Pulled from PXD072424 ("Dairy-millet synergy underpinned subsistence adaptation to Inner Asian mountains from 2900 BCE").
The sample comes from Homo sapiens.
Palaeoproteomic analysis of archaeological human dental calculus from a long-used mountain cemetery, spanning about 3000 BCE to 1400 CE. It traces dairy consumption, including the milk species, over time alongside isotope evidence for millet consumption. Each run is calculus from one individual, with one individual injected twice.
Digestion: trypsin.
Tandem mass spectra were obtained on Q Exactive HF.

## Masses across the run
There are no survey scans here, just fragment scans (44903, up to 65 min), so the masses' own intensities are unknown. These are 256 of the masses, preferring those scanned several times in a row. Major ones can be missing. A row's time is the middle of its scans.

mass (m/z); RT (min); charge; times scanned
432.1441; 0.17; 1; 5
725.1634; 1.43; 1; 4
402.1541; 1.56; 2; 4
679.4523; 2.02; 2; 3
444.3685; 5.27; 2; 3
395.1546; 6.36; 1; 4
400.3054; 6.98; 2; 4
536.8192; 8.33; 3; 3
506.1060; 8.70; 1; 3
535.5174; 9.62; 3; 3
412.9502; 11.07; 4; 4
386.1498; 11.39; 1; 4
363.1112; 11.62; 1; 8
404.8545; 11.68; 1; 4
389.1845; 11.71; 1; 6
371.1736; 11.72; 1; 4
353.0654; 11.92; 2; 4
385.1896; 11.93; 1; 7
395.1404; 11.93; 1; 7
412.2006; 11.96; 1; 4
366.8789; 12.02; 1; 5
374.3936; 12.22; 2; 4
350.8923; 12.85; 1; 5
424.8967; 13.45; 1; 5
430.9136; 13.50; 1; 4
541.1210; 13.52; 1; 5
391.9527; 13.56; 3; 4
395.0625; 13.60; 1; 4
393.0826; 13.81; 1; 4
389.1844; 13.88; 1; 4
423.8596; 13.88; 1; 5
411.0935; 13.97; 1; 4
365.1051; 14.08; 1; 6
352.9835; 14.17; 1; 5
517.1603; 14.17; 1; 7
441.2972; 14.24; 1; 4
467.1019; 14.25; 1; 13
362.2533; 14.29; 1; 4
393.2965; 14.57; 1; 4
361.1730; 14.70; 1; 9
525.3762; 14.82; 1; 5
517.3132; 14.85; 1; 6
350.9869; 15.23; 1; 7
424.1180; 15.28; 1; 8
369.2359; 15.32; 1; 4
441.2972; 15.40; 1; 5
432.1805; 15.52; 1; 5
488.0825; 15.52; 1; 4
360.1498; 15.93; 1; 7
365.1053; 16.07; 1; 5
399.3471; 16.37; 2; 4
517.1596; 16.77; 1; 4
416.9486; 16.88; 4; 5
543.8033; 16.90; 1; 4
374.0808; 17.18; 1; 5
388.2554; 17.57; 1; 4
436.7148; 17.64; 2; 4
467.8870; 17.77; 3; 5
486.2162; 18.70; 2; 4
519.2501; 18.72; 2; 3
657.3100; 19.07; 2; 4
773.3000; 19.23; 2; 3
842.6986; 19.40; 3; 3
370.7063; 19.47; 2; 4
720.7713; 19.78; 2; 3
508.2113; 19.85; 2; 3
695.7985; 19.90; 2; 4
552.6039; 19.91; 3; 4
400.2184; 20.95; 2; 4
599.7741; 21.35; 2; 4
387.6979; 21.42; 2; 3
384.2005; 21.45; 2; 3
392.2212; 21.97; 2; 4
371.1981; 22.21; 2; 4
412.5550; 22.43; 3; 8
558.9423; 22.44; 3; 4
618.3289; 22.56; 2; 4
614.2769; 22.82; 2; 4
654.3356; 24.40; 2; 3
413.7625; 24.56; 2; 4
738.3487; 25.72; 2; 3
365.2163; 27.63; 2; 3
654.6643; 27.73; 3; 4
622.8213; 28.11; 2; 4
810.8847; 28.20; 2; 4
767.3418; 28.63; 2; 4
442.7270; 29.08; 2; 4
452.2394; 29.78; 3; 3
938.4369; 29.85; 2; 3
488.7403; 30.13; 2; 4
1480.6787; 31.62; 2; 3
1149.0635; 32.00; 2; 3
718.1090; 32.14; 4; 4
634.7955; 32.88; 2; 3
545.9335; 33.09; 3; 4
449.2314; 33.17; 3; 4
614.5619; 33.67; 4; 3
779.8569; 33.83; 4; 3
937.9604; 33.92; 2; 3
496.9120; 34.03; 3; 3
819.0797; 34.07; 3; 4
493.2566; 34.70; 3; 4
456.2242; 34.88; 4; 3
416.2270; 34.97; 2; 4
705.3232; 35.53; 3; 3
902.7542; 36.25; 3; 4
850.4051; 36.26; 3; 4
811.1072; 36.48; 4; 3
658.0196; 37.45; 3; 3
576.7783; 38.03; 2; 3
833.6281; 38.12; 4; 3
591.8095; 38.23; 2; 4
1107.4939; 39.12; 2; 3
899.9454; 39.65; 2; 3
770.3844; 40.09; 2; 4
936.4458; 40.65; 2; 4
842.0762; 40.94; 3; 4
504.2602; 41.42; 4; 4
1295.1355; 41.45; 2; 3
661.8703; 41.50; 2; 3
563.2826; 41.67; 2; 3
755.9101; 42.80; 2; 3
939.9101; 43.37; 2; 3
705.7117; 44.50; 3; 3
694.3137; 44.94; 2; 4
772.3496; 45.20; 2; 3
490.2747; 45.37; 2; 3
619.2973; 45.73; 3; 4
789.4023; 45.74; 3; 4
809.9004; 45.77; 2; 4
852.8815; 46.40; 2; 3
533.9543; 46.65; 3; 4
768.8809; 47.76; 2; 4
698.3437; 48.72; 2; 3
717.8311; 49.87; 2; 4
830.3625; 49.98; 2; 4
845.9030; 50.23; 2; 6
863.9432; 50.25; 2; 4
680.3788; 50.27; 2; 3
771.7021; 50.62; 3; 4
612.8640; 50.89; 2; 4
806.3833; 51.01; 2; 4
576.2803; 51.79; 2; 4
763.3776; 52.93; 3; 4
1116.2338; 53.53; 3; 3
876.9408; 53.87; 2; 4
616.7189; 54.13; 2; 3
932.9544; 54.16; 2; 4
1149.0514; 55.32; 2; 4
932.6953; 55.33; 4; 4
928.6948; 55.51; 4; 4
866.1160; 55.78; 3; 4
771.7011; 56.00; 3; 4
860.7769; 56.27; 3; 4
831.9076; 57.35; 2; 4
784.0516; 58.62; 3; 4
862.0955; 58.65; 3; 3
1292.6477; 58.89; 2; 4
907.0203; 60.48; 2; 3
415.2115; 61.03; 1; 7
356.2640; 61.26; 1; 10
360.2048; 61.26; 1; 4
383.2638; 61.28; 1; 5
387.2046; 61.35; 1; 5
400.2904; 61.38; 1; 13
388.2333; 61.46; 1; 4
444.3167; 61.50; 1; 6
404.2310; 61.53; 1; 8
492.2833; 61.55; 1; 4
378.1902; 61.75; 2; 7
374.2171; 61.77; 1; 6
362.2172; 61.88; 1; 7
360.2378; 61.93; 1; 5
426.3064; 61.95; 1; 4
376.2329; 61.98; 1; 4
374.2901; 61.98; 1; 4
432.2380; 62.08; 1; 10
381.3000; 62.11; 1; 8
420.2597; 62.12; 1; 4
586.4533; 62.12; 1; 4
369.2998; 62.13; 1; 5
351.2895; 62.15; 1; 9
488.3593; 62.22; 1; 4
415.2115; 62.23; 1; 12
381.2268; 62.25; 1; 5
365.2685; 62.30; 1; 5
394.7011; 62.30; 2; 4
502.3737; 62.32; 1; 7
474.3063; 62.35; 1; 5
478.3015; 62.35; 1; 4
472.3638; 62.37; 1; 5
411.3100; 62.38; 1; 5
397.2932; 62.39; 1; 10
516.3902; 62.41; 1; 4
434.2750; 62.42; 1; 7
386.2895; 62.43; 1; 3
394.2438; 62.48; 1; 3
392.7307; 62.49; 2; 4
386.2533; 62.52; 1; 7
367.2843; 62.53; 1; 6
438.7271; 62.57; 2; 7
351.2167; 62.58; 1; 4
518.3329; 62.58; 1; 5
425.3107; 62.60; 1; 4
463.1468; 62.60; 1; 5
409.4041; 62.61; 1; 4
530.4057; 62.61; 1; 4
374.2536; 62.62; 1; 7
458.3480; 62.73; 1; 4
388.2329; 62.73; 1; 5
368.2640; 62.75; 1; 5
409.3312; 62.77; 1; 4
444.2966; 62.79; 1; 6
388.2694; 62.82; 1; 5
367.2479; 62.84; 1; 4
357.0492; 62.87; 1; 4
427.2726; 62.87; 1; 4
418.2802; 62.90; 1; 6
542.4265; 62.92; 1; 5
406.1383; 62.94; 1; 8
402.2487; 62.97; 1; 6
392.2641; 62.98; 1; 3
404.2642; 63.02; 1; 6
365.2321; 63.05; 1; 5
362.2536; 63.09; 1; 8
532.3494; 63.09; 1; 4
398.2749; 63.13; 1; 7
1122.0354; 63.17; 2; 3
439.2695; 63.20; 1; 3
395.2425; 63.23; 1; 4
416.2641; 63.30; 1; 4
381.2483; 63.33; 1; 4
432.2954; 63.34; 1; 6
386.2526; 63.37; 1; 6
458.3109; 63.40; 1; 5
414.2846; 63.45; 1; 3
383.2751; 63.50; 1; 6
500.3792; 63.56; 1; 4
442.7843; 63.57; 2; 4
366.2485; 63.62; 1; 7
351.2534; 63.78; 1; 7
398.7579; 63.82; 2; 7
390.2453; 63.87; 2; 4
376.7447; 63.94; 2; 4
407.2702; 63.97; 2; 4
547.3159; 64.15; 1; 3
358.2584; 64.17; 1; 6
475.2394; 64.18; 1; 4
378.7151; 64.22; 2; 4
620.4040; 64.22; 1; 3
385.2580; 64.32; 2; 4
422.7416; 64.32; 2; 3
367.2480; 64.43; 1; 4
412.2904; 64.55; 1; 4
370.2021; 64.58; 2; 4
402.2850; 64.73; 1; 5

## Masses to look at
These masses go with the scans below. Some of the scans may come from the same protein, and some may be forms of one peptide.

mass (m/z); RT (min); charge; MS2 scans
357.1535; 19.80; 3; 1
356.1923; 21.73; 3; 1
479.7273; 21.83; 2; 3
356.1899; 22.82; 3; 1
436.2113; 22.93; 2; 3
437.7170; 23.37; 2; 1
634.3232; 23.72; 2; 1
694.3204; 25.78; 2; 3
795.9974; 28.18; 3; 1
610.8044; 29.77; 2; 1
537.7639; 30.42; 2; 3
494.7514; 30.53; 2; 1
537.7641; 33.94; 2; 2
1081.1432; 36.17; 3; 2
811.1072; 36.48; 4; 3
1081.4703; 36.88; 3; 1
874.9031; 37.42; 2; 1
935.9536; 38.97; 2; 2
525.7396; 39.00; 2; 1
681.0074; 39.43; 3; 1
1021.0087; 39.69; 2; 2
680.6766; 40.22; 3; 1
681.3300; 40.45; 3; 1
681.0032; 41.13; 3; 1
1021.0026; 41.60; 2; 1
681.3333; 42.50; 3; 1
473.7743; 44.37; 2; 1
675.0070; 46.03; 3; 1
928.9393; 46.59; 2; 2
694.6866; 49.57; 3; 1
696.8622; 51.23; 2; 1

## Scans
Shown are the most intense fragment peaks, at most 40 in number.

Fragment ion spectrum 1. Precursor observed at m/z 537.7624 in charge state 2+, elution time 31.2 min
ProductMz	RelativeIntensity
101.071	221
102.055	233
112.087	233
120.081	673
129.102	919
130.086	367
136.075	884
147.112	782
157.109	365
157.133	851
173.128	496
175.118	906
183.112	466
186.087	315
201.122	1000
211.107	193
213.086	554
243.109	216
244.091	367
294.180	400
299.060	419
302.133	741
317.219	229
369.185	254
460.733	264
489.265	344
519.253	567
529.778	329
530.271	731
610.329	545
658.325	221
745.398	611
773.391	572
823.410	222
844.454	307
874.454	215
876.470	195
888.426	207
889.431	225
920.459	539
Marked peaks: {"101.07": "Imm-Q", "112.09": "Imm-R-NH3", "136.08": "Imm-Y", "302.13": "y3", "369.19": "b3", "610.33": "b5", "745.40": "a6", "773.39": "b6"}
Assignment: RPDIQYPDA, 0.50
From: Osteopontin (SPP1, P10451), if the peptide is right

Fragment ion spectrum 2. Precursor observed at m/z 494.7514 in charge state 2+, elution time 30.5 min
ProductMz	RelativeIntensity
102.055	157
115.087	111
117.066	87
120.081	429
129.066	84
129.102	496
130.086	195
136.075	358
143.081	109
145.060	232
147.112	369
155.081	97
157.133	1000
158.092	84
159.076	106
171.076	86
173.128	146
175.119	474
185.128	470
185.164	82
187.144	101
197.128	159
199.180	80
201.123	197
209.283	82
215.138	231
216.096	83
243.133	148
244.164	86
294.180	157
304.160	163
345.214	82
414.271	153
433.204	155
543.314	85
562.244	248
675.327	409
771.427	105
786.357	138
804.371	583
Marked peaks: {"102.06": "Imm-E", "157.13": "a2", "158.09": "y1-NH3", "175.12": "y1", "185.13": "b2", "215.14": "int. LE-CO", "243.13": "int. LE", "304.16": "y2", "433.20": "y3", "562.24": "y4", "675.33": "y5", "786.36": "y6-H2O", "804.37": "y6"}
Assignment: ALELEQ[Deamidated]ER, 0.99
From: Moesin (MSN, P26038)

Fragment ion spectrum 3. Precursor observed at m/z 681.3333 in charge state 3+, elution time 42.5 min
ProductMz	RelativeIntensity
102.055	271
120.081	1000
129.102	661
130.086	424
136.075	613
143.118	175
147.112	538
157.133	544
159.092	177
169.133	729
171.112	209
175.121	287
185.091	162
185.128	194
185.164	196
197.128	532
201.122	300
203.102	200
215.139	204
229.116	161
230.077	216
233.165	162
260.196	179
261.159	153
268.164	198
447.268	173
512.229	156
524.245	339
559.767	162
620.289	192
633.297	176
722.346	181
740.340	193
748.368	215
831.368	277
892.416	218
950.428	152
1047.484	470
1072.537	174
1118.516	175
Marked peaks: {"129.10": "y1-H2O", "130.09": "y1-NH3", "147.11": "y1", "157.13": "a2", "159.09": "Imm-W", "185.13": "b2", "268.16": "int. PVA", "447.27": "y4", "524.25": "y9²⁺", "559.77": "y10²⁺", "748.37": "y6", "831.37": "y15²⁺", "950.43": "y8", "1047.48": "y9", "1118.52": "y10"}
Assignment: AIPVAQ[Deamidated]DLN[Deamidated]APSDWDSRGK, 0.85
From: Osteopontin (SPP1, P10451)

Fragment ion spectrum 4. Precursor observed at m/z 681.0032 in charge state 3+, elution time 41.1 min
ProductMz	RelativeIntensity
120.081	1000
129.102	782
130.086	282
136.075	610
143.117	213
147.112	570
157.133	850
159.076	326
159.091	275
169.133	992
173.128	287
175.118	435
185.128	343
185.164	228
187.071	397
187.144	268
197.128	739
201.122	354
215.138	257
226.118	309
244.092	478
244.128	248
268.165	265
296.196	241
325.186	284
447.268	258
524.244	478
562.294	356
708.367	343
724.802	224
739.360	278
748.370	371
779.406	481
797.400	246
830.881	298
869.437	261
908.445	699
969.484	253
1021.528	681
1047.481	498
Marked peaks: {"129.10": "y1-H2O", "130.09": "y1-NH3", "147.11": "y1", "157.13": "a2", "159.09": "Imm-W", "185.13": "b2", "268.17": "int. PVA", "447.27": "y4", "524.24": "y9²⁺", "562.29": "y5", "748.37": "y6", "830.88": "y15²⁺", "1047.48": "y9"}
Assignment: AIPVAQDLN[Deamidated]APSDWDSRGK, 0.45; alternatively AIPVAQ[Deamidated]DLNAPSDWDSRGK, 0.40
Positional isomers that this scan does not fully resolve.
From: Osteopontin (SPP1, P10451)

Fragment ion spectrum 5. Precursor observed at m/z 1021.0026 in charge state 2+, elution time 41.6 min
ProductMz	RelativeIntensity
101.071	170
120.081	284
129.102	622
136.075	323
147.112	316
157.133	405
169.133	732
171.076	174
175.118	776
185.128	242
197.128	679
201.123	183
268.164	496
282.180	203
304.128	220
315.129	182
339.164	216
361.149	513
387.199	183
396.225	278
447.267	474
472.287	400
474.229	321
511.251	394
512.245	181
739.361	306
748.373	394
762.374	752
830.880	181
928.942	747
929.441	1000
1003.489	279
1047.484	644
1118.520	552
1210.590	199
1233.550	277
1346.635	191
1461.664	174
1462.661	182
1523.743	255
Against scan 3, this peptide measures about 0.99 Da lighter. Shared peaks include that scan's b2, y1, y4, y6, y9 and y10. Moved by the same mass, divided by the ion's charge: scan 3's y15²⁺ to 830.88.
Marked peaks: {"101.07": "Imm-Q", "129.10": "y1-H2O", "147.11": "y1", "157.13": "a2", "185.13": "b2", "268.16": "int. PVA", "282.18": "b3", "315.13": "int. AQD", "396.23": "int. PVAQ", "447.27": "y4", "511.25": "int. PVAQD", "748.37": "y6", "830.88": "y15²⁺", "928.94": "y17²⁺", "929.44": "y17²⁺ 13C", "1047.48": "y9", "1118.52": "y10", "1233.55": "y11", "1346.64": "y12", "1461.66": "y13", "1462.66": "y13 13C"}
Assignment: AIPVAQDLN[Deamidated]APSDWDSRGK, 0.99
From: Osteopontin (SPP1, P10451)

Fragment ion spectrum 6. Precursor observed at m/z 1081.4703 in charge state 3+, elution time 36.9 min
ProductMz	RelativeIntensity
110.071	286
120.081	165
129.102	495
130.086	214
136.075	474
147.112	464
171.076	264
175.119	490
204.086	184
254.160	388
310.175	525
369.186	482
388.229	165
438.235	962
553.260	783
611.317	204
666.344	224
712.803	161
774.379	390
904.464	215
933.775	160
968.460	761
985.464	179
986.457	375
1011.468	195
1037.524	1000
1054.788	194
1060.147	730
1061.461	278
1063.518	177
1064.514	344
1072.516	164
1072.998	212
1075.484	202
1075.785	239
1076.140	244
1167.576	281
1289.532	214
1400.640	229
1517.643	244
Marked peaks: {"110.07": "Imm-H", "129.10": "y1-H2O", "130.09": "y1-NH3", "136.08": "Imm-Y", "147.11": "y1", "254.16": "b2", "310.18": "y2", "369.19": "b3", "438.24": "y4", "553.26": "y5", "611.32": "b5", "666.34": "y6", "712.80": "y12²⁺", "774.38": "b6", "986.46": "b8", "1011.47": "y9", "1075.79": "precursor-NH3³⁺", "1517.64": "b13"}
Assignment: RPDIQ[Deamidated]YPDATDEDITSHM[Oxidation]ESEELN[Deamidated]GAYK, 0.85
From: Osteopontin (SPP1, P10451)

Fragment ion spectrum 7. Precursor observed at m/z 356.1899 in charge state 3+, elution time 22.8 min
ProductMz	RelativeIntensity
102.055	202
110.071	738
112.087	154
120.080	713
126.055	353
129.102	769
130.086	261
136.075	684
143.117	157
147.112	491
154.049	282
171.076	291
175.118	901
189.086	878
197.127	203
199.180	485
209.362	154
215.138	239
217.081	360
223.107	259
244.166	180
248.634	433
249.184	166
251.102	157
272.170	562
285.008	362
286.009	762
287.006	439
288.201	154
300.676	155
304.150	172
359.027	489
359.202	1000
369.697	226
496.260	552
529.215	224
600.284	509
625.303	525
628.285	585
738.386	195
Marked peaks: {"102.06": "Imm-E", "110.07": "Imm-H", "112.09": "Imm-R-NH3", "175.12": "y1", "248.63": "y4²⁺", "304.15": "y5-H2O²⁺", "359.20": "y3", "369.70": "y6²⁺", "496.26": "y4", "625.30": "y5", "738.39": "y6"}
Assignment: SQLLEHPSR, 0.90
From: Dentin matrix acidic phosphoprotein 1 (DMP1, Q13316)

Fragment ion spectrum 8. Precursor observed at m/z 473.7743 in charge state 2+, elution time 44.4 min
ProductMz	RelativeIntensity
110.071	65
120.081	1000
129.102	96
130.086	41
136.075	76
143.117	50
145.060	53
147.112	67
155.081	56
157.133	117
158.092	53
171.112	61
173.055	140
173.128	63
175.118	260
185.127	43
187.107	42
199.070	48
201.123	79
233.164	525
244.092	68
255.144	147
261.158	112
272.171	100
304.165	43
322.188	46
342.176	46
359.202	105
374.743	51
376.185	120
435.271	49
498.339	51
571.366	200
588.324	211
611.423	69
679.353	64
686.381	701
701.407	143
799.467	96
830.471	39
Marked peaks: {"120.08": "Imm-F", "158.09": "y1-NH3", "173.13": "int. LS-CO", "175.12": "y1", "201.12": "int. LS", "233.16": "a2", "255.14": "y2-NH3", "261.16": "b2", "272.17": "y2", "342.18": "y3-NH3", "359.20": "y3", "376.19": "b3", "686.38": "y6", "799.47": "y7"}
Assignment: FLN[Deamidated]VLSPR, 0.99
From: Insulin-like growth factor-binding protein 3 (IGFBP3, P17936)

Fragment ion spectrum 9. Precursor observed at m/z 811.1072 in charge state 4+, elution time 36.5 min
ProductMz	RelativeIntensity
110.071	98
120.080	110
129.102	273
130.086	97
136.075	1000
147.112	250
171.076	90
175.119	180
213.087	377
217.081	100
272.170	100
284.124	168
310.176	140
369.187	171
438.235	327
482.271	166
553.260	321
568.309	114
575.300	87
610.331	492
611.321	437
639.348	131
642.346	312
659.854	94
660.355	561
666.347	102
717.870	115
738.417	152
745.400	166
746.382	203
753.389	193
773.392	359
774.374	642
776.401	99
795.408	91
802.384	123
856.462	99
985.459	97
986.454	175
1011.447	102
Against scan 6, the neutral mass is about 0.99 Da lighter. Shared peaks include that scan's b3, y1, y2, y4, y5 and y6. Shifted by that mass: that scan's b5 to 610.33, b6 to 773.39.
Marked peaks: {"110.07": "Imm-H", "129.10": "y1-H2O", "130.09": "y1-NH3", "136.08": "Imm-Y", "147.11": "y1", "213.09": "int. PD", "217.08": "int. TD", "284.12": "int. PDA", "310.18": "y2", "369.19": "b3", "438.24": "y4", "482.27": "b4", "553.26": "y5", "610.33": "b5", "666.35": "y6", "745.40": "a6", "773.39": "b6"}
Assignment: RPDIQYPDATDEDITSHM[Oxidation]ESEELN[Deamidated]GAYK, 0.80; alternatively RPDIQYP[Oxidation]DATDEDITSHMESEELN[Deamidated]GAYK, 0.05
Positional isomers that this scan does not fully resolve.
From: Osteopontin (SPP1, P10451)

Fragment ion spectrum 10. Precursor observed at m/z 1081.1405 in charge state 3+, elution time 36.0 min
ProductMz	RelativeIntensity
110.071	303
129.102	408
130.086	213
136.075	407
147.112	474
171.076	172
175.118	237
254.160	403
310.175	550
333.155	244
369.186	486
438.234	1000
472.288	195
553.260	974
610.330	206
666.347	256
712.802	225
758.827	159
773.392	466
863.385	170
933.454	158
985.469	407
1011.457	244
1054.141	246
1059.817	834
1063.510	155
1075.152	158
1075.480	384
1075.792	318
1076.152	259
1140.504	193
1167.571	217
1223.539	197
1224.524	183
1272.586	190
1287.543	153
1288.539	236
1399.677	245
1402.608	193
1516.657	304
Relative to scan 6, this peptide measures about 0.99 Da lighter. Shared peaks include that scan's b3, y1, y2, y4, y5, y6, y9 and y12²⁺. Moved by the same mass: scan 6's b5 to 610.33, b6 to 773.39, b8 to 985.47, b13 to 1516.66.
Marked peaks: {"110.07": "Imm-H", "129.10": "y1-H2O", "130.09": "y1-NH3", "136.08": "Imm-Y", "147.11": "y1", "254.16": "b2", "310.18": "y2", "369.19": "b3", "438.23": "y4", "553.26": "y5", "610.33": "b5", "666.35": "y6", "712.80": "y12²⁺", "758.83": "b13²⁺", "773.39": "b6", "863.39": "y15²⁺", "985.47": "b8", "1011.46": "y9", "1140.50": "y10", "1223.54": "y11-CH4SO", "1272.59": "b11", "1287.54": "y11", "1288.54": "b22²⁺", "1402.61": "b24²⁺", "1516.66": "b13"}
Assignment: RPDIQYPDATDEDITSHM[Oxidation]ESEELN[Deamidated]GAYK, 0.99
From: Osteopontin (SPP1, P10451)

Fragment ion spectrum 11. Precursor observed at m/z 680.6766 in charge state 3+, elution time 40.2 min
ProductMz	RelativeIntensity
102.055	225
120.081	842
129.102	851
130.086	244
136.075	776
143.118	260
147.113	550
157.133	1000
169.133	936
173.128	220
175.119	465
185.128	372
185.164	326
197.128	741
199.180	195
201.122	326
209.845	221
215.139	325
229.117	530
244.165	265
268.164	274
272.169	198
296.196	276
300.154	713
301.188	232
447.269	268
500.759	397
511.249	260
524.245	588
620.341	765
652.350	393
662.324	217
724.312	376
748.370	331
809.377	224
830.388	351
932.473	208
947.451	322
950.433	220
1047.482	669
Against scan 5, the neutral mass is about 0.98 Da lighter. Recurring here: scan 5's b2, y1, y4, y6 and y9. Shifted by that mass, divided by the ion's charge: scan 5's y15²⁺ to 830.39.
Marked peaks: {"129.10": "y1-H2O", "130.09": "y1-NH3", "147.11": "y1", "157.13": "a2", "185.13": "b2", "268.16": "int. PVA", "447.27": "y4", "511.25": "int. PVAQD", "524.25": "y9²⁺", "748.37": "y6", "830.39": "y15²⁺", "947.45": "b18²⁺", "950.43": "y8", "1047.48": "y9"}
Assignment: AIPVAQDLNAPSDWDSRGK, 0.90
From: Osteopontin (SPP1, P10451)

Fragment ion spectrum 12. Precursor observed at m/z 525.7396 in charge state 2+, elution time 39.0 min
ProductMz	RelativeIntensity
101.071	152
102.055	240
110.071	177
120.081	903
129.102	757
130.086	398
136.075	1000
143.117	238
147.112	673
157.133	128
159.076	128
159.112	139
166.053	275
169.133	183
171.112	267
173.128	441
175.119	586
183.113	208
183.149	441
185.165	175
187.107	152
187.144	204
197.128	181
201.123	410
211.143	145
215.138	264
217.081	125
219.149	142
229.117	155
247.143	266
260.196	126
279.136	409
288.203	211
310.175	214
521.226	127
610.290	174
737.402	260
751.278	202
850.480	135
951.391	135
Marked peaks: {"159.11": "a2", "175.12": "y1", "187.11": "b2", "521.23": "y3", "751.28": "y5", "951.39": "y7"}
Assignment: VSIDN[Deamidated]WC[Carbamidomethyl]R, 0.75
From: Amyloid beta precursor like protein 2 (APLP2, Q06481), if the peptide is right

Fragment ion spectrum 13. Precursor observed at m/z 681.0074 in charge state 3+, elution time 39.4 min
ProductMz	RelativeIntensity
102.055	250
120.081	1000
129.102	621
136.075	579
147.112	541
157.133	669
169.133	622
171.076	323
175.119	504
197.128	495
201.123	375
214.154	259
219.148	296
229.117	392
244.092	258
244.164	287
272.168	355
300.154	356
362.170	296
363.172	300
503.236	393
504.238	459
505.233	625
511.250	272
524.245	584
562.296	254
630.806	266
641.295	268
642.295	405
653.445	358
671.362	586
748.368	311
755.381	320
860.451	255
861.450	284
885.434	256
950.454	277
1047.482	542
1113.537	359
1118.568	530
Marked peaks: {"129.10": "y1-H2O", "147.11": "y1", "157.13": "a2", "524.25": "y9²⁺", "562.30": "y5", "748.37": "y6", "1047.48": "y9"}
Assignment: AIPVAQDLNAPSDWDSRGK with an M+1 precursor, 0.20; alternatively AIPVAQDLN[Deamidated]APSDWDSRGK, 0.20; alternatively AIPVAQ[Deamidated]DLNAPSDWDSRGK, 0.15
From: Osteopontin (SPP1, P10451), if the peptide is right

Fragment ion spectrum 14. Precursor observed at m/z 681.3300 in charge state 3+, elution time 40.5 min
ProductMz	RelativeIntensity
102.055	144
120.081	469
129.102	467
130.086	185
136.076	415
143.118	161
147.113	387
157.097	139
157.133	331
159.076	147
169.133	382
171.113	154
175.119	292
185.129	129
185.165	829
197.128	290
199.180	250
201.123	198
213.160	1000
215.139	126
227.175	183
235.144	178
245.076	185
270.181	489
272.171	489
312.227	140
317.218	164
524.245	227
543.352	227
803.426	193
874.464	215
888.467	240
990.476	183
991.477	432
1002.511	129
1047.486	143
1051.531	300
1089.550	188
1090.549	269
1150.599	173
Marked peaks: none
Assignment: unidentified

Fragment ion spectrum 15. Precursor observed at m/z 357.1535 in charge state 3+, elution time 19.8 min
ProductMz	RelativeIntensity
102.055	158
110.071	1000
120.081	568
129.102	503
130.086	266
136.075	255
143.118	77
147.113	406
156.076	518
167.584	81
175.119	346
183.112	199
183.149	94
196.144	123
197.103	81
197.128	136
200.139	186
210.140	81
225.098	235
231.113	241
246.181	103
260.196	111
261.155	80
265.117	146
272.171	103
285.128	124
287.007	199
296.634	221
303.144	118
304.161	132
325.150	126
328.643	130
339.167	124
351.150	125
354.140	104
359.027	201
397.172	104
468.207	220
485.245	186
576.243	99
Marked peaks: {"102.06": "a1", "110.07": "Imm-H", "120.08": "Imm-F", "156.08": "y1", "265.12": "y6³⁺", "285.13": "y4²⁺", "303.14": "y2", "328.64": "y5²⁺", "351.15": "precursor-H2O³⁺", "354.14": "int. SHE", "397.17": "y6²⁺"}
Assignment: EFHSHEFH, 0.80
From: Osteopontin (SPP1, P10451), if the peptide is right

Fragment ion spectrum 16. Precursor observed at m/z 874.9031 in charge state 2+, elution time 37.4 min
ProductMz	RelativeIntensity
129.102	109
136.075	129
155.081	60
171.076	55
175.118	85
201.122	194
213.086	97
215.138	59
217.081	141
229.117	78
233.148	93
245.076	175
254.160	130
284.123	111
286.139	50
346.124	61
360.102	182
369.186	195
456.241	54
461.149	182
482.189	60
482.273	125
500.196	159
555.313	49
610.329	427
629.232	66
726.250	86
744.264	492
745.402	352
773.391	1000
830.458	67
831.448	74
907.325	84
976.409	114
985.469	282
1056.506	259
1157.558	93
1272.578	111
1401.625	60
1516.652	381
Against scan 10, this peptide measures about 1492.61 Da lighter. Shared peaks include that scan's b2, b3, b5, b6, b8, b11 and b13.
Marked peaks: {"136.08": "Imm-Y", "201.12": "int. DI-CO", "213.09": "int. PD", "215.14": "y2-H2O", "217.08": "int. TD", "229.12": "int. DI", "233.15": "y2", "245.08": "int. DE", "254.16": "b2", "284.12": "int. PDA", "346.12": "int. TDE", "360.10": "int. DED", "369.19": "b3", "461.15": "int. TDED", "482.27": "b4", "500.20": "int. PDATD", "610.33": "b5", "773.39": "b6", "976.41": "y9", "985.47": "b8", "1056.51": "b9", "1157.56": "b10", "1272.58": "b11", "1401.63": "b12", "1516.65": "b13"}
Assignment: RPDIQYPDATDEDIT, 0.99
From: Osteopontin (SPP1, P10451)

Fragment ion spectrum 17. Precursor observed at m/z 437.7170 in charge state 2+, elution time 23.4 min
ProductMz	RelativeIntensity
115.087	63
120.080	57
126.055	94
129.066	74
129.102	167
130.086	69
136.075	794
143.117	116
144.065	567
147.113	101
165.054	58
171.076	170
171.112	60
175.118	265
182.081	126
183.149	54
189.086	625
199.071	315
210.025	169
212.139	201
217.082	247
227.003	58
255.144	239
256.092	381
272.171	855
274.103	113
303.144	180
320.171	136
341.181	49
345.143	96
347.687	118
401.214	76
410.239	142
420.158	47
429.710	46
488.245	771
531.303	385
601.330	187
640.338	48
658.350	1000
Marked peaks: {"143.12": "int. GL-CO", "171.11": "int. GL", "175.12": "y1", "189.09": "a2", "199.07": "b2-H2O", "217.08": "b2", "255.14": "y2-NH3", "256.09": "b3-H2O", "272.17": "y2", "274.10": "b3", "401.21": "y3", "488.25": "y4", "601.33": "y5", "640.34": "y6-H2O", "658.35": "y6"}
Assignment: DTGLSQ[Deamidated]PR, 0.99
From: Dentin matrix acidic phosphoprotein 1 (DMP1, Q13316)

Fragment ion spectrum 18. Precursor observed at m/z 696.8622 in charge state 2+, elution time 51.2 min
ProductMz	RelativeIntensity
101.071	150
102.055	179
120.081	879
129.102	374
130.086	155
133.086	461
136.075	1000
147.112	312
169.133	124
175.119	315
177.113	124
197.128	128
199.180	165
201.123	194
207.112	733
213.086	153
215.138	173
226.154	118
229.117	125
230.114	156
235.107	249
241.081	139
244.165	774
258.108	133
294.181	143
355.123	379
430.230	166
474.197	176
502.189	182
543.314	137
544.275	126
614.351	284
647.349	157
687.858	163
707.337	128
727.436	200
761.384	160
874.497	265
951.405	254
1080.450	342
Marked peaks: {"101.07": "a1", "102.06": "Imm-E", "120.08": "Imm-F", "129.10": "y1-H2O", "130.09": "y1-NH3", "147.11": "y1", "226.15": "y2-H2O", "230.11": "a2", "241.08": "b2-NH3", "244.17": "y2", "258.11": "b2", "355.12": "b3-NH3", "430.23": "y4", "502.19": "b4-NH3", "543.31": "y5", "614.35": "y6", "687.86": "precursor-H2O²⁺", "727.44": "y7", "874.50": "y8"}
Assignment: QENFFIALGEPK, 0.99
From: Sodium/calcium exchanger 3 (SLC8A3, P57103)

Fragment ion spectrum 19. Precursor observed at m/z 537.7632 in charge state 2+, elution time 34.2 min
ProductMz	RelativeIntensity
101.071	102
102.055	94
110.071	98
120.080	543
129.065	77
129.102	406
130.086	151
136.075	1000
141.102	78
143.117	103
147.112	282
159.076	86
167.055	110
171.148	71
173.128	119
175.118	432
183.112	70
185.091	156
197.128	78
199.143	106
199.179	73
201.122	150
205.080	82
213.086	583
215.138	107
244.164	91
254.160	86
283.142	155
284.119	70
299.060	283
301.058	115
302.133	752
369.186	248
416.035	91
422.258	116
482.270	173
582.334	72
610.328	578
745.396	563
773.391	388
Against scan 16, the neutral mass is about 674.28 Da lighter. Shared peaks include scan 16's b2, b3, b4, b5 and b6. Shifted by that mass: scan 16's y9 to 302.13 (y3 here).
Marked peaks: {"101.07": "Imm-Q", "136.08": "Imm-Y", "205.08": "y2", "254.16": "b2", "284.12": "y3-H2O", "302.13": "y3", "369.19": "b3", "482.27": "b4", "582.33": "a5", "610.33": "b5", "745.40": "a6", "773.39": "b6"}
Assignment: RPDIQYPDA, 0.99
From: Osteopontin (SPP1, P10451)

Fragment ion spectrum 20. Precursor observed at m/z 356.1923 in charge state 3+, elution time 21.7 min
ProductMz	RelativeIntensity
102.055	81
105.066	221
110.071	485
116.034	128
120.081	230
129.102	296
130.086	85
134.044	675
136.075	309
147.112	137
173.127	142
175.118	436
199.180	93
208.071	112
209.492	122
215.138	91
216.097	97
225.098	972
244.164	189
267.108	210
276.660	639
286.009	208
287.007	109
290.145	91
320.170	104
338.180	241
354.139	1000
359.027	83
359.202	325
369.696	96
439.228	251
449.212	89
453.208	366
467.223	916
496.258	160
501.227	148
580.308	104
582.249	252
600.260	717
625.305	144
The same precursor as scan 7. Recurring here: scan 7's y1, y3, y4, y5 and y6²⁺.
Marked peaks: {"102.06": "Imm-E", "110.07": "Imm-H", "175.12": "y1", "216.10": "b2", "359.20": "y3", "369.70": "y6²⁺", "496.26": "y4", "625.31": "y5"}
Assignment: SQLLEHPSR, 0.90
From: Dentin matrix acidic phosphoprotein 1 (DMP1, Q13316)

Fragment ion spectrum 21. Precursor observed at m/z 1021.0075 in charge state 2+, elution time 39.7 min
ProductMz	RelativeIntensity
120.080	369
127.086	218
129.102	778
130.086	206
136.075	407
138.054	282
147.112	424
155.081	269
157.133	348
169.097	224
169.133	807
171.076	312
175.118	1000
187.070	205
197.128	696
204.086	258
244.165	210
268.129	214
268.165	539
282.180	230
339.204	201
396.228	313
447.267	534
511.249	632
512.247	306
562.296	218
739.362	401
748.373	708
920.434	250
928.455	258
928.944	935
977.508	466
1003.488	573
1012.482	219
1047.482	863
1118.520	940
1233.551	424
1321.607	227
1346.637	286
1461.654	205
Same precursor as scan 5, but 2 min earlier. Shared peaks include scan 5's y4, y6, y9, y10, y11, y12, y13 and y17²⁺.
Marked peaks: {"129.10": "y1-H2O", "130.09": "y1-NH3", "147.11": "y1", "157.13": "a2", "169.10": "int. AP", "169.13": "int. PV-CO", "187.07": "int. N[Deamidated]A", "197.13": "int. PV", "268.17": "int. PVA", "282.18": "b3", "447.27": "y4", "511.25": "int. PVAQD", "562.30": "y5", "748.37": "y6", "920.43": "y17-NH3²⁺", "928.94": "y17²⁺", "977.51": "b10-NH3", "1012.48": "precursor-NH3²⁺", "1047.48": "y9", "1118.52": "y10", "1233.55": "y11", "1346.64": "y12", "1461.65": "y13"}
Assignment: AIPVAQDLN[Deamidated]APSDWDSRGK, 0.99
From: Osteopontin (SPP1, P10451)

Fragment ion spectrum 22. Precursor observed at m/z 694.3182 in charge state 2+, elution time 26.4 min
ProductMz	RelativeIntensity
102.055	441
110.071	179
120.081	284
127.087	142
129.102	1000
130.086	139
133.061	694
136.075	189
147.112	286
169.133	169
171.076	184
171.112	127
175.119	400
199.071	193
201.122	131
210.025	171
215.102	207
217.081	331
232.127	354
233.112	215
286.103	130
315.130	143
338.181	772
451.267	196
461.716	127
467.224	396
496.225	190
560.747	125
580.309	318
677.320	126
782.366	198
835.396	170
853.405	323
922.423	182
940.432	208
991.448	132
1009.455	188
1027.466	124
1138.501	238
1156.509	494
Marked peaks: {"102.06": "Imm-E", "110.07": "Imm-H", "133.06": "y1", "199.07": "int. SE-H2O", "201.12": "b2", "215.10": "y2-NH3", "217.08": "int. SE", "232.13": "y2", "338.18": "b3", "461.72": "b9-H2O²⁺", "467.22": "b4", "580.31": "b5", "677.32": "b6-H2O", "782.37": "b7", "835.40": "b8-H2O", "853.41": "b8", "922.42": "b9-H2O", "940.43": "b9", "1009.46": "b10-H2O", "1027.47": "b10", "1138.50": "b11-H2O", "1156.51": "b11"}
Assignment: ISHELDSASSEVN, 0.99
From: Osteopontin (SPP1, P10451)

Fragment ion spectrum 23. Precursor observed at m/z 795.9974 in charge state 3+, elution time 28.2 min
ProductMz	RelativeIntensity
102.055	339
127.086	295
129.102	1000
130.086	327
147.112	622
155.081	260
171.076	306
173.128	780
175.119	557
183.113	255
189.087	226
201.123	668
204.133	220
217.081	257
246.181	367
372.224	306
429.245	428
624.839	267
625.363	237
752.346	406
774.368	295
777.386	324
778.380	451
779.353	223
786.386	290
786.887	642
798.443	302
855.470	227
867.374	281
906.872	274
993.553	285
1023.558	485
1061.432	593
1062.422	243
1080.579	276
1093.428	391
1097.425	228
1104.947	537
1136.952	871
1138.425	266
Marked peaks: {"102.06": "Imm-E", "129.10": "y1-H2O", "130.09": "y1-NH3", "147.11": "y1", "173.13": "a2", "183.11": "b2-H2O", "201.12": "b2", "246.18": "y2", "752.35": "y6", "867.37": "y7", "906.87": "y15²⁺", "1061.43": "b9", "1093.43": "y18²⁺", "1097.43": "y9", "1104.95": "y19-CH4SO²⁺", "1136.95": "y19²⁺"}
Assignment: ISEEDDRSELDDN[Deamidated]N[Deamidated]TM[Oxidation]EEVK, 0.90
From: Dentin matrix acidic phosphoprotein 1 (DMP1, Q13316)

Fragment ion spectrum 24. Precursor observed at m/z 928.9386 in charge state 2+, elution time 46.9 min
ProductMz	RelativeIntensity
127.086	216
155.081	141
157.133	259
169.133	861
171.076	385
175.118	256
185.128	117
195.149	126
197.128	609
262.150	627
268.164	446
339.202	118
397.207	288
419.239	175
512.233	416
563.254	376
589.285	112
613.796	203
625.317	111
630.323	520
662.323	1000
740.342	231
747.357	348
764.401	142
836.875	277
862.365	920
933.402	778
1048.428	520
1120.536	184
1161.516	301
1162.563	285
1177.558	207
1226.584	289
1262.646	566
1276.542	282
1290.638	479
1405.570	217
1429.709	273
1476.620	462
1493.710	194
Relative to scan 3, this peptide measures about 185.12 Da lighter. The peaks in common include scan 3's b2. Moved by the same mass: that scan's y4 to 262.15 (y2 here), y6 to 563.25 (y4 here), y9 to 862.37 (y7 here), y10 to 933.40 (y8 here).
Marked peaks: {"157.13": "a2", "175.12": "y1", "185.13": "b2", "262.15": "y2", "268.16": "int. PVA", "397.21": "int. PVAQ[Deamidated]", "512.23": "int. PVAQ[Deamidated]D", "563.25": "y4", "625.32": "int. PVAQ[Deamidated]DL", "836.88": "y15²⁺", "862.37": "y7", "933.40": "y8", "1048.43": "y9", "1161.52": "y10", "1162.56": "b12-NH3", "1276.54": "y11", "1405.57": "y12", "1476.62": "y13"}
Assignment: AIPVAQ[Deamidated]DLN[Deamidated]APSDWDSR, 0.99
From: Osteopontin (SPP1, P10451)

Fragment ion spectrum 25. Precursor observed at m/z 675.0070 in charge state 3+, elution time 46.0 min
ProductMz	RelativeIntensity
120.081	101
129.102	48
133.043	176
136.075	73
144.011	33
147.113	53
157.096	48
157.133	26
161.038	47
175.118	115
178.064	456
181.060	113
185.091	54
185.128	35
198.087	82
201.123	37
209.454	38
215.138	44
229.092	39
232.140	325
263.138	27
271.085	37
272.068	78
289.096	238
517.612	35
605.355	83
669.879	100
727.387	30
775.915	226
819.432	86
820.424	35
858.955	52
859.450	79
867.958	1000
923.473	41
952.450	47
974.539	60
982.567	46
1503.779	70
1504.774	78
Marked peaks: {"133.04": "a1", "157.10": "int. PS-CO", "157.13": "int. AL-CO", "175.12": "y1", "185.09": "int. PS", "185.13": "int. AL", "232.14": "y2", "271.09": "b2-H2O", "272.07": "b2-NH3", "289.10": "b2", "605.36": "y11²⁺", "669.88": "y12²⁺", "727.39": "y13²⁺", "775.92": "y14²⁺", "819.43": "y15²⁺", "858.96": "y16-H2O²⁺", "859.45": "y16-NH3²⁺", "867.96": "y16²⁺", "923.47": "y17-NH3²⁺", "982.57": "y9"}
Assignment: C[Carbamidomethyl]QPSPDEARPLQALLDGR, 0.99
From: Insulin-like growth factor-binding protein 3 (IGFBP3, P17936)

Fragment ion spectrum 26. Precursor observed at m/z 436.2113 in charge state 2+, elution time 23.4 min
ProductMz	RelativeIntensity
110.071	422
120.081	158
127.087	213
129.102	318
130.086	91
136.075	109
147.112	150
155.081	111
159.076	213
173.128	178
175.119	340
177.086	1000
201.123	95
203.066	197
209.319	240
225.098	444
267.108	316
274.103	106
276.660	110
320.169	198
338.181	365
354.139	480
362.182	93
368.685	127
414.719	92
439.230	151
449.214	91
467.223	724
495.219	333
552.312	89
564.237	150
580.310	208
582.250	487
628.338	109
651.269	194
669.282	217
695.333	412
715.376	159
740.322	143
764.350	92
Against scan 22, this peptide measures about 516.21 Da lighter. Shared peaks include that scan's b2, b3, b4 and b5.
Marked peaks: {"110.07": "Imm-H", "159.08": "y2-H2O", "173.13": "a2", "177.09": "y2", "201.12": "b2", "203.07": "int. DS", "225.10": "int. SH", "267.11": "int. HE", "274.10": "y3-H2O", "320.17": "b3-H2O", "338.18": "b3", "354.14": "int. SHE", "439.23": "a4", "449.21": "b4-H2O", "467.22": "b4", "495.22": "int. HELD", "552.31": "a5", "580.31": "b5", "695.33": "b6", "740.32": "y7-H2O", "764.35": "b7-H2O"}
Assignment: ISHELDSA, 0.98
From: Osteopontin (SPP1, P10451)

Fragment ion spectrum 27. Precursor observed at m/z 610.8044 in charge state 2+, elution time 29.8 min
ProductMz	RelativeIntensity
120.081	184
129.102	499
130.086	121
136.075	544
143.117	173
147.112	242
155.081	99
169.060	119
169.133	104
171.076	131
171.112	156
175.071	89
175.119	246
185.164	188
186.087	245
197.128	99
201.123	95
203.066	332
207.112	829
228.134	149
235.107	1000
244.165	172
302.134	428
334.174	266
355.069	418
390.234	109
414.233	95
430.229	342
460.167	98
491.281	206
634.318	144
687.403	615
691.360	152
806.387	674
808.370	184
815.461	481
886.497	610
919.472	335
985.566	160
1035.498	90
Marked peaks: {"129.10": "y1-H2O", "130.09": "y1-NH3", "147.11": "y1", "175.07": "a2", "203.07": "b2", "302.13": "b3", "460.17": "int. DSQE", "691.36": "y6", "806.39": "y7", "919.47": "y8"}
Assignment: SDVIDSQELSK, 0.99
From: Osteopontin (SPP1, P10451)

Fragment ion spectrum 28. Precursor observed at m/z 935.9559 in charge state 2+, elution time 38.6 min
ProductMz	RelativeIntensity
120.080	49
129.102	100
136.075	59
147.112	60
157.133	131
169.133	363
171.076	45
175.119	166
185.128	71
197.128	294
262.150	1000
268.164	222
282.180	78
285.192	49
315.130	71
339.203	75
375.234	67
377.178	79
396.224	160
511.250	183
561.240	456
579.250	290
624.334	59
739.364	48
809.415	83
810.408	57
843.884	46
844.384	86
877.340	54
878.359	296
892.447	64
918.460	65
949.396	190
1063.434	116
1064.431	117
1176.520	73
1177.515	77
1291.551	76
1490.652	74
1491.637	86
Compared with scan 24, this peptide measures about 14.03 Da heavier. Recurring here: that scan's b2, y1 and y2. Shifted by that mass, divided by the ion's charge: that scan's y13 to 1490.65, y15²⁺ to 843.88.
Marked peaks: {"157.13": "a2", "169.13": "int. PV-CO", "175.12": "y1", "185.13": "b2", "197.13": "int. PV", "262.15": "y2", "268.16": "int. PVA", "282.18": "b3", "315.13": "int. AQD", "377.18": "y3", "396.22": "int. PVAQ", "511.25": "int. PVAQD", "561.24": "y4-H2O", "579.25": "y4", "624.33": "int. PVAQDL", "843.88": "y15²⁺", "844.38": "y15²⁺ 13C", "878.36": "y7", "949.40": "y8", "1063.43": "y9", "1064.43": "y9 13C", "1176.52": "y10", "1177.52": "y10 13C", "1291.55": "y11", "1490.65": "y13"}
Assignment: AIPVAQDLNAPSDW[Oxidation]DSR, 0.85
From: Osteopontin (SPP1, P10451)

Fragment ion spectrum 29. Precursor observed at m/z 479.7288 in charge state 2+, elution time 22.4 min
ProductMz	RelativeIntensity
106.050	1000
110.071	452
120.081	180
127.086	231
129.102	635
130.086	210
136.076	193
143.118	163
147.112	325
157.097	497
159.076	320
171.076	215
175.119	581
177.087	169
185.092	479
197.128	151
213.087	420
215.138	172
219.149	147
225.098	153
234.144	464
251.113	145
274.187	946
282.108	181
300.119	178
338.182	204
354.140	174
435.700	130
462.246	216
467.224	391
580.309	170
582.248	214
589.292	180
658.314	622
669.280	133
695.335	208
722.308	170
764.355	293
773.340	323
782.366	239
Compared with scan 26, this peptide measures about 87.03 Da heavier. Shared peaks include scan 26's b3, b4, b5 and b6.
Marked peaks: {"106.05": "y1", "110.07": "Imm-H", "159.08": "y2-H2O", "177.09": "y2", "338.18": "b3", "354.14": "int. SHE", "467.22": "b4", "580.31": "b5", "695.34": "b6", "764.36": "b7-H2O", "782.37": "b7"}
Assignment: ISHELDSAS, 0.99
From: Osteopontin (SPP1, P10451)

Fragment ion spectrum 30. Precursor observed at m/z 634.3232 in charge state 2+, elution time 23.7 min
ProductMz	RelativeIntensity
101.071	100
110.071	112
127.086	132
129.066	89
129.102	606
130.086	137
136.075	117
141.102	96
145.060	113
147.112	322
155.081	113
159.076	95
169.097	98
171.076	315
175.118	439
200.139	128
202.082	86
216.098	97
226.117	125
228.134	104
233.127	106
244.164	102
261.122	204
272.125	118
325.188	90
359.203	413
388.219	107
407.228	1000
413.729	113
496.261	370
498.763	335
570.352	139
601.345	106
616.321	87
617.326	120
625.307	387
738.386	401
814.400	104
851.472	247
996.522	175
Against scan 20, the neutral mass is about 201.08 Da heavier. Shared peaks include scan 20's y1, y3, y4 and y5.
Marked peaks: {"101.07": "Imm-Q", "110.07": "Imm-H", "145.06": "b2", "175.12": "y1", "202.08": "b3", "359.20": "y3", "496.26": "y4", "625.31": "y5", "738.39": "y6", "851.47": "y7"}
Assignment: SGGSQLLEHPSR, 0.99
From: Dentin matrix acidic phosphoprotein 1 (DMP1, Q13316)

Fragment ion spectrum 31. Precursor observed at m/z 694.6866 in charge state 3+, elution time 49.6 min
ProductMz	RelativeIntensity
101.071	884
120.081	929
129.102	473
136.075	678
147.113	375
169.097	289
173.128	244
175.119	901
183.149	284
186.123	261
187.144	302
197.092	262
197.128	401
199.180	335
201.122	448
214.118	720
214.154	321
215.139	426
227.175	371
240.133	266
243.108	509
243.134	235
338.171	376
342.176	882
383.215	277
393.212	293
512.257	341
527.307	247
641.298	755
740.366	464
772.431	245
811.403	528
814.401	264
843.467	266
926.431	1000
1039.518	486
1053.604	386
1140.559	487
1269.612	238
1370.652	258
Marked peaks: {"101.07": "Imm-Q", "129.10": "y1-H2O", "147.11": "y1", "187.14": "y3²⁺", "342.18": "b3", "527.31": "y9²⁺", "814.40": "y14²⁺", "1053.60": "y9"}
Assignment: NLNLN[Deamidated]DESQHGLLMQ[Deamidated]LLK, 0.30; alternatively NLNLNDESQ[Deamidated]HGLLMQ[Deamidated]LLK, 0.20
Positional isomers that this scan does not fully resolve.
From: Exportin-7 (XPO7, Q9UIA9), if the peptide is right

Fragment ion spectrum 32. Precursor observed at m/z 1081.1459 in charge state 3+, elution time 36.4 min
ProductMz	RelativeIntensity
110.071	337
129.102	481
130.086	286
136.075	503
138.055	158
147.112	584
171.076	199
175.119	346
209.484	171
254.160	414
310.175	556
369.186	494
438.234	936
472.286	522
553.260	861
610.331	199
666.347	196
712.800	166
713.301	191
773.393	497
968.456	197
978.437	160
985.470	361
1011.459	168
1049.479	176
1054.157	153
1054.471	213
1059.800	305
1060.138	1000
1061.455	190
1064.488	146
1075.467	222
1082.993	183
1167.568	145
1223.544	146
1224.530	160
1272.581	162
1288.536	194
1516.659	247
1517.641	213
Same precursor as scan 10 and at about the same time. Shared peaks include scan 10's b22²⁺, y1, y2, y4, y5, y6, y9 and y12²⁺.
Marked peaks: {"110.07": "Imm-H", "129.10": "y1-H2O", "130.09": "y1-NH3", "136.08": "Imm-Y", "147.11": "y1", "254.16": "b2", "310.18": "y2", "369.19": "b3", "438.23": "y4", "553.26": "y5", "610.33": "b5", "666.35": "y6", "712.80": "y12²⁺", "713.30": "y12²⁺ 13C", "773.39": "b6", "985.47": "b8", "1011.46": "y9", "1059.80": "precursor-CH4SO³⁺", "1060.14": "precursor-CH4SO³⁺ 13C", "1075.47": "precursor-NH3³⁺", "1223.54": "y11-CH4SO", "1272.58": "b11", "1288.54": "b22²⁺", "1516.66": "b13"}
Assignment: RPDIQYPDATDEDITSHM[Oxidation]ESEELN[Deamidated]GAYK, 0.98
From: Osteopontin (SPP1, P10451)

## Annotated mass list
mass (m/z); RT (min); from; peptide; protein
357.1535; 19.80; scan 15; EFHSHEFH (uncertain); SPP1, if the peptide is right
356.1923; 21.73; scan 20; SQLLEHPSR; DMP1
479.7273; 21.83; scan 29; ISHELDSAS; SPP1
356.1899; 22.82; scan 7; SQLLEHPSR; DMP1
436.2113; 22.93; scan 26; ISHELDSA; SPP1
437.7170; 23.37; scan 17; DTGLSQ[Deamidated]PR; DMP1
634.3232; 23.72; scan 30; SGGSQLLEHPSR; DMP1
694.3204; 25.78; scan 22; ISHELDSASSEVN; SPP1
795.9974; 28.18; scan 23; ISEEDDRSELDDN[Deamidated]N[Deamidated]TM[Oxidation]EEVK; DMP1
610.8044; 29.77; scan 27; SDVIDSQELSK; SPP1
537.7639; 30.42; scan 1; RPDIQYPDA (only a guess); SPP1, if the peptide is right
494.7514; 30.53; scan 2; ALELEQ[Deamidated]ER; MSN
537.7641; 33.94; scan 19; RPDIQYPDA; SPP1
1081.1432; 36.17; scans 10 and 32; RPDIQYPDATDEDITSHM[Oxidation]ESEELN[Deamidated]GAYK; SPP1
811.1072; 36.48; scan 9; RPDIQYPDATDEDITSHM[Oxidation]ESEELN[Deamidated]GAYK (site uncertain); SPP1
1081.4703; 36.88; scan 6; RPDIQ[Deamidated]YPDATDEDITSHM[Oxidation]ESEELN[Deamidated]GAYK; SPP1
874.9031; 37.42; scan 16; RPDIQYPDATDEDIT; SPP1
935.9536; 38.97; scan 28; AIPVAQDLNAPSDW[Oxidation]DSR; SPP1
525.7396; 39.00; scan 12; VSIDN[Deamidated]WC[Carbamidomethyl]R (uncertain); APLP2, if the peptide is right
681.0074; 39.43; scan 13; AIPVAQDLNAPSDWDSRGK with an M+1 precursor (only a guess); SPP1, if the peptide is right
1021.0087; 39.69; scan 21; AIPVAQDLN[Deamidated]APSDWDSRGK; SPP1
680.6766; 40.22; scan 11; AIPVAQDLNAPSDWDSRGK; SPP1
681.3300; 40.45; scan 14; no label; -
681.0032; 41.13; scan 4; AIPVAQDLN[Deamidated]APSDWDSRGK (site uncertain); SPP1
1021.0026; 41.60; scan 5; AIPVAQDLN[Deamidated]APSDWDSRGK; SPP1
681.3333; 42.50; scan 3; AIPVAQ[Deamidated]DLN[Deamidated]APSDWDSRGK; SPP1
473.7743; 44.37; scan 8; FLN[Deamidated]VLSPR; IGFBP3
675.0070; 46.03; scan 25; C[Carbamidomethyl]QPSPDEARPLQALLDGR; IGFBP3
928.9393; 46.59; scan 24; AIPVAQ[Deamidated]DLN[Deamidated]APSDWDSR; SPP1
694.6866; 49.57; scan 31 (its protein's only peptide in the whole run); NLNLN[Deamidated]DESQHGLLMQ[Deamidated]LLK (only a guess); XPO7, if the peptide is right (rests on one peptide)
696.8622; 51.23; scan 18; QENFFIALGEPK; SLC8A3

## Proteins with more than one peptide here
- Scans 3, 4, 5, 6, 9, 10, 11, 16, 19, 21, 22, 24, 26, 27, 28, 29 and 32: 9 peptides of Osteopontin (SPP1, P10451). These scans cover residues 176-222, 258-268 and 302-314 of its 314 residues. Scans 1, 13 and 15 may belong here too.
- Scans 7, 17, 20, 23 and 30: 4 peptides of Dentin matrix acidic phosphoprotein 1 (DMP1, Q13316). These scans cover residues 254-265, 273-292 and 303-310 of its 513 residues.
- Scans 8 and 25: 2 peptides of Insulin-like growth factor-binding protein 3 (IGFBP3, P17936). These scans cover residues 94-111 and 226-233 of its 291 residues.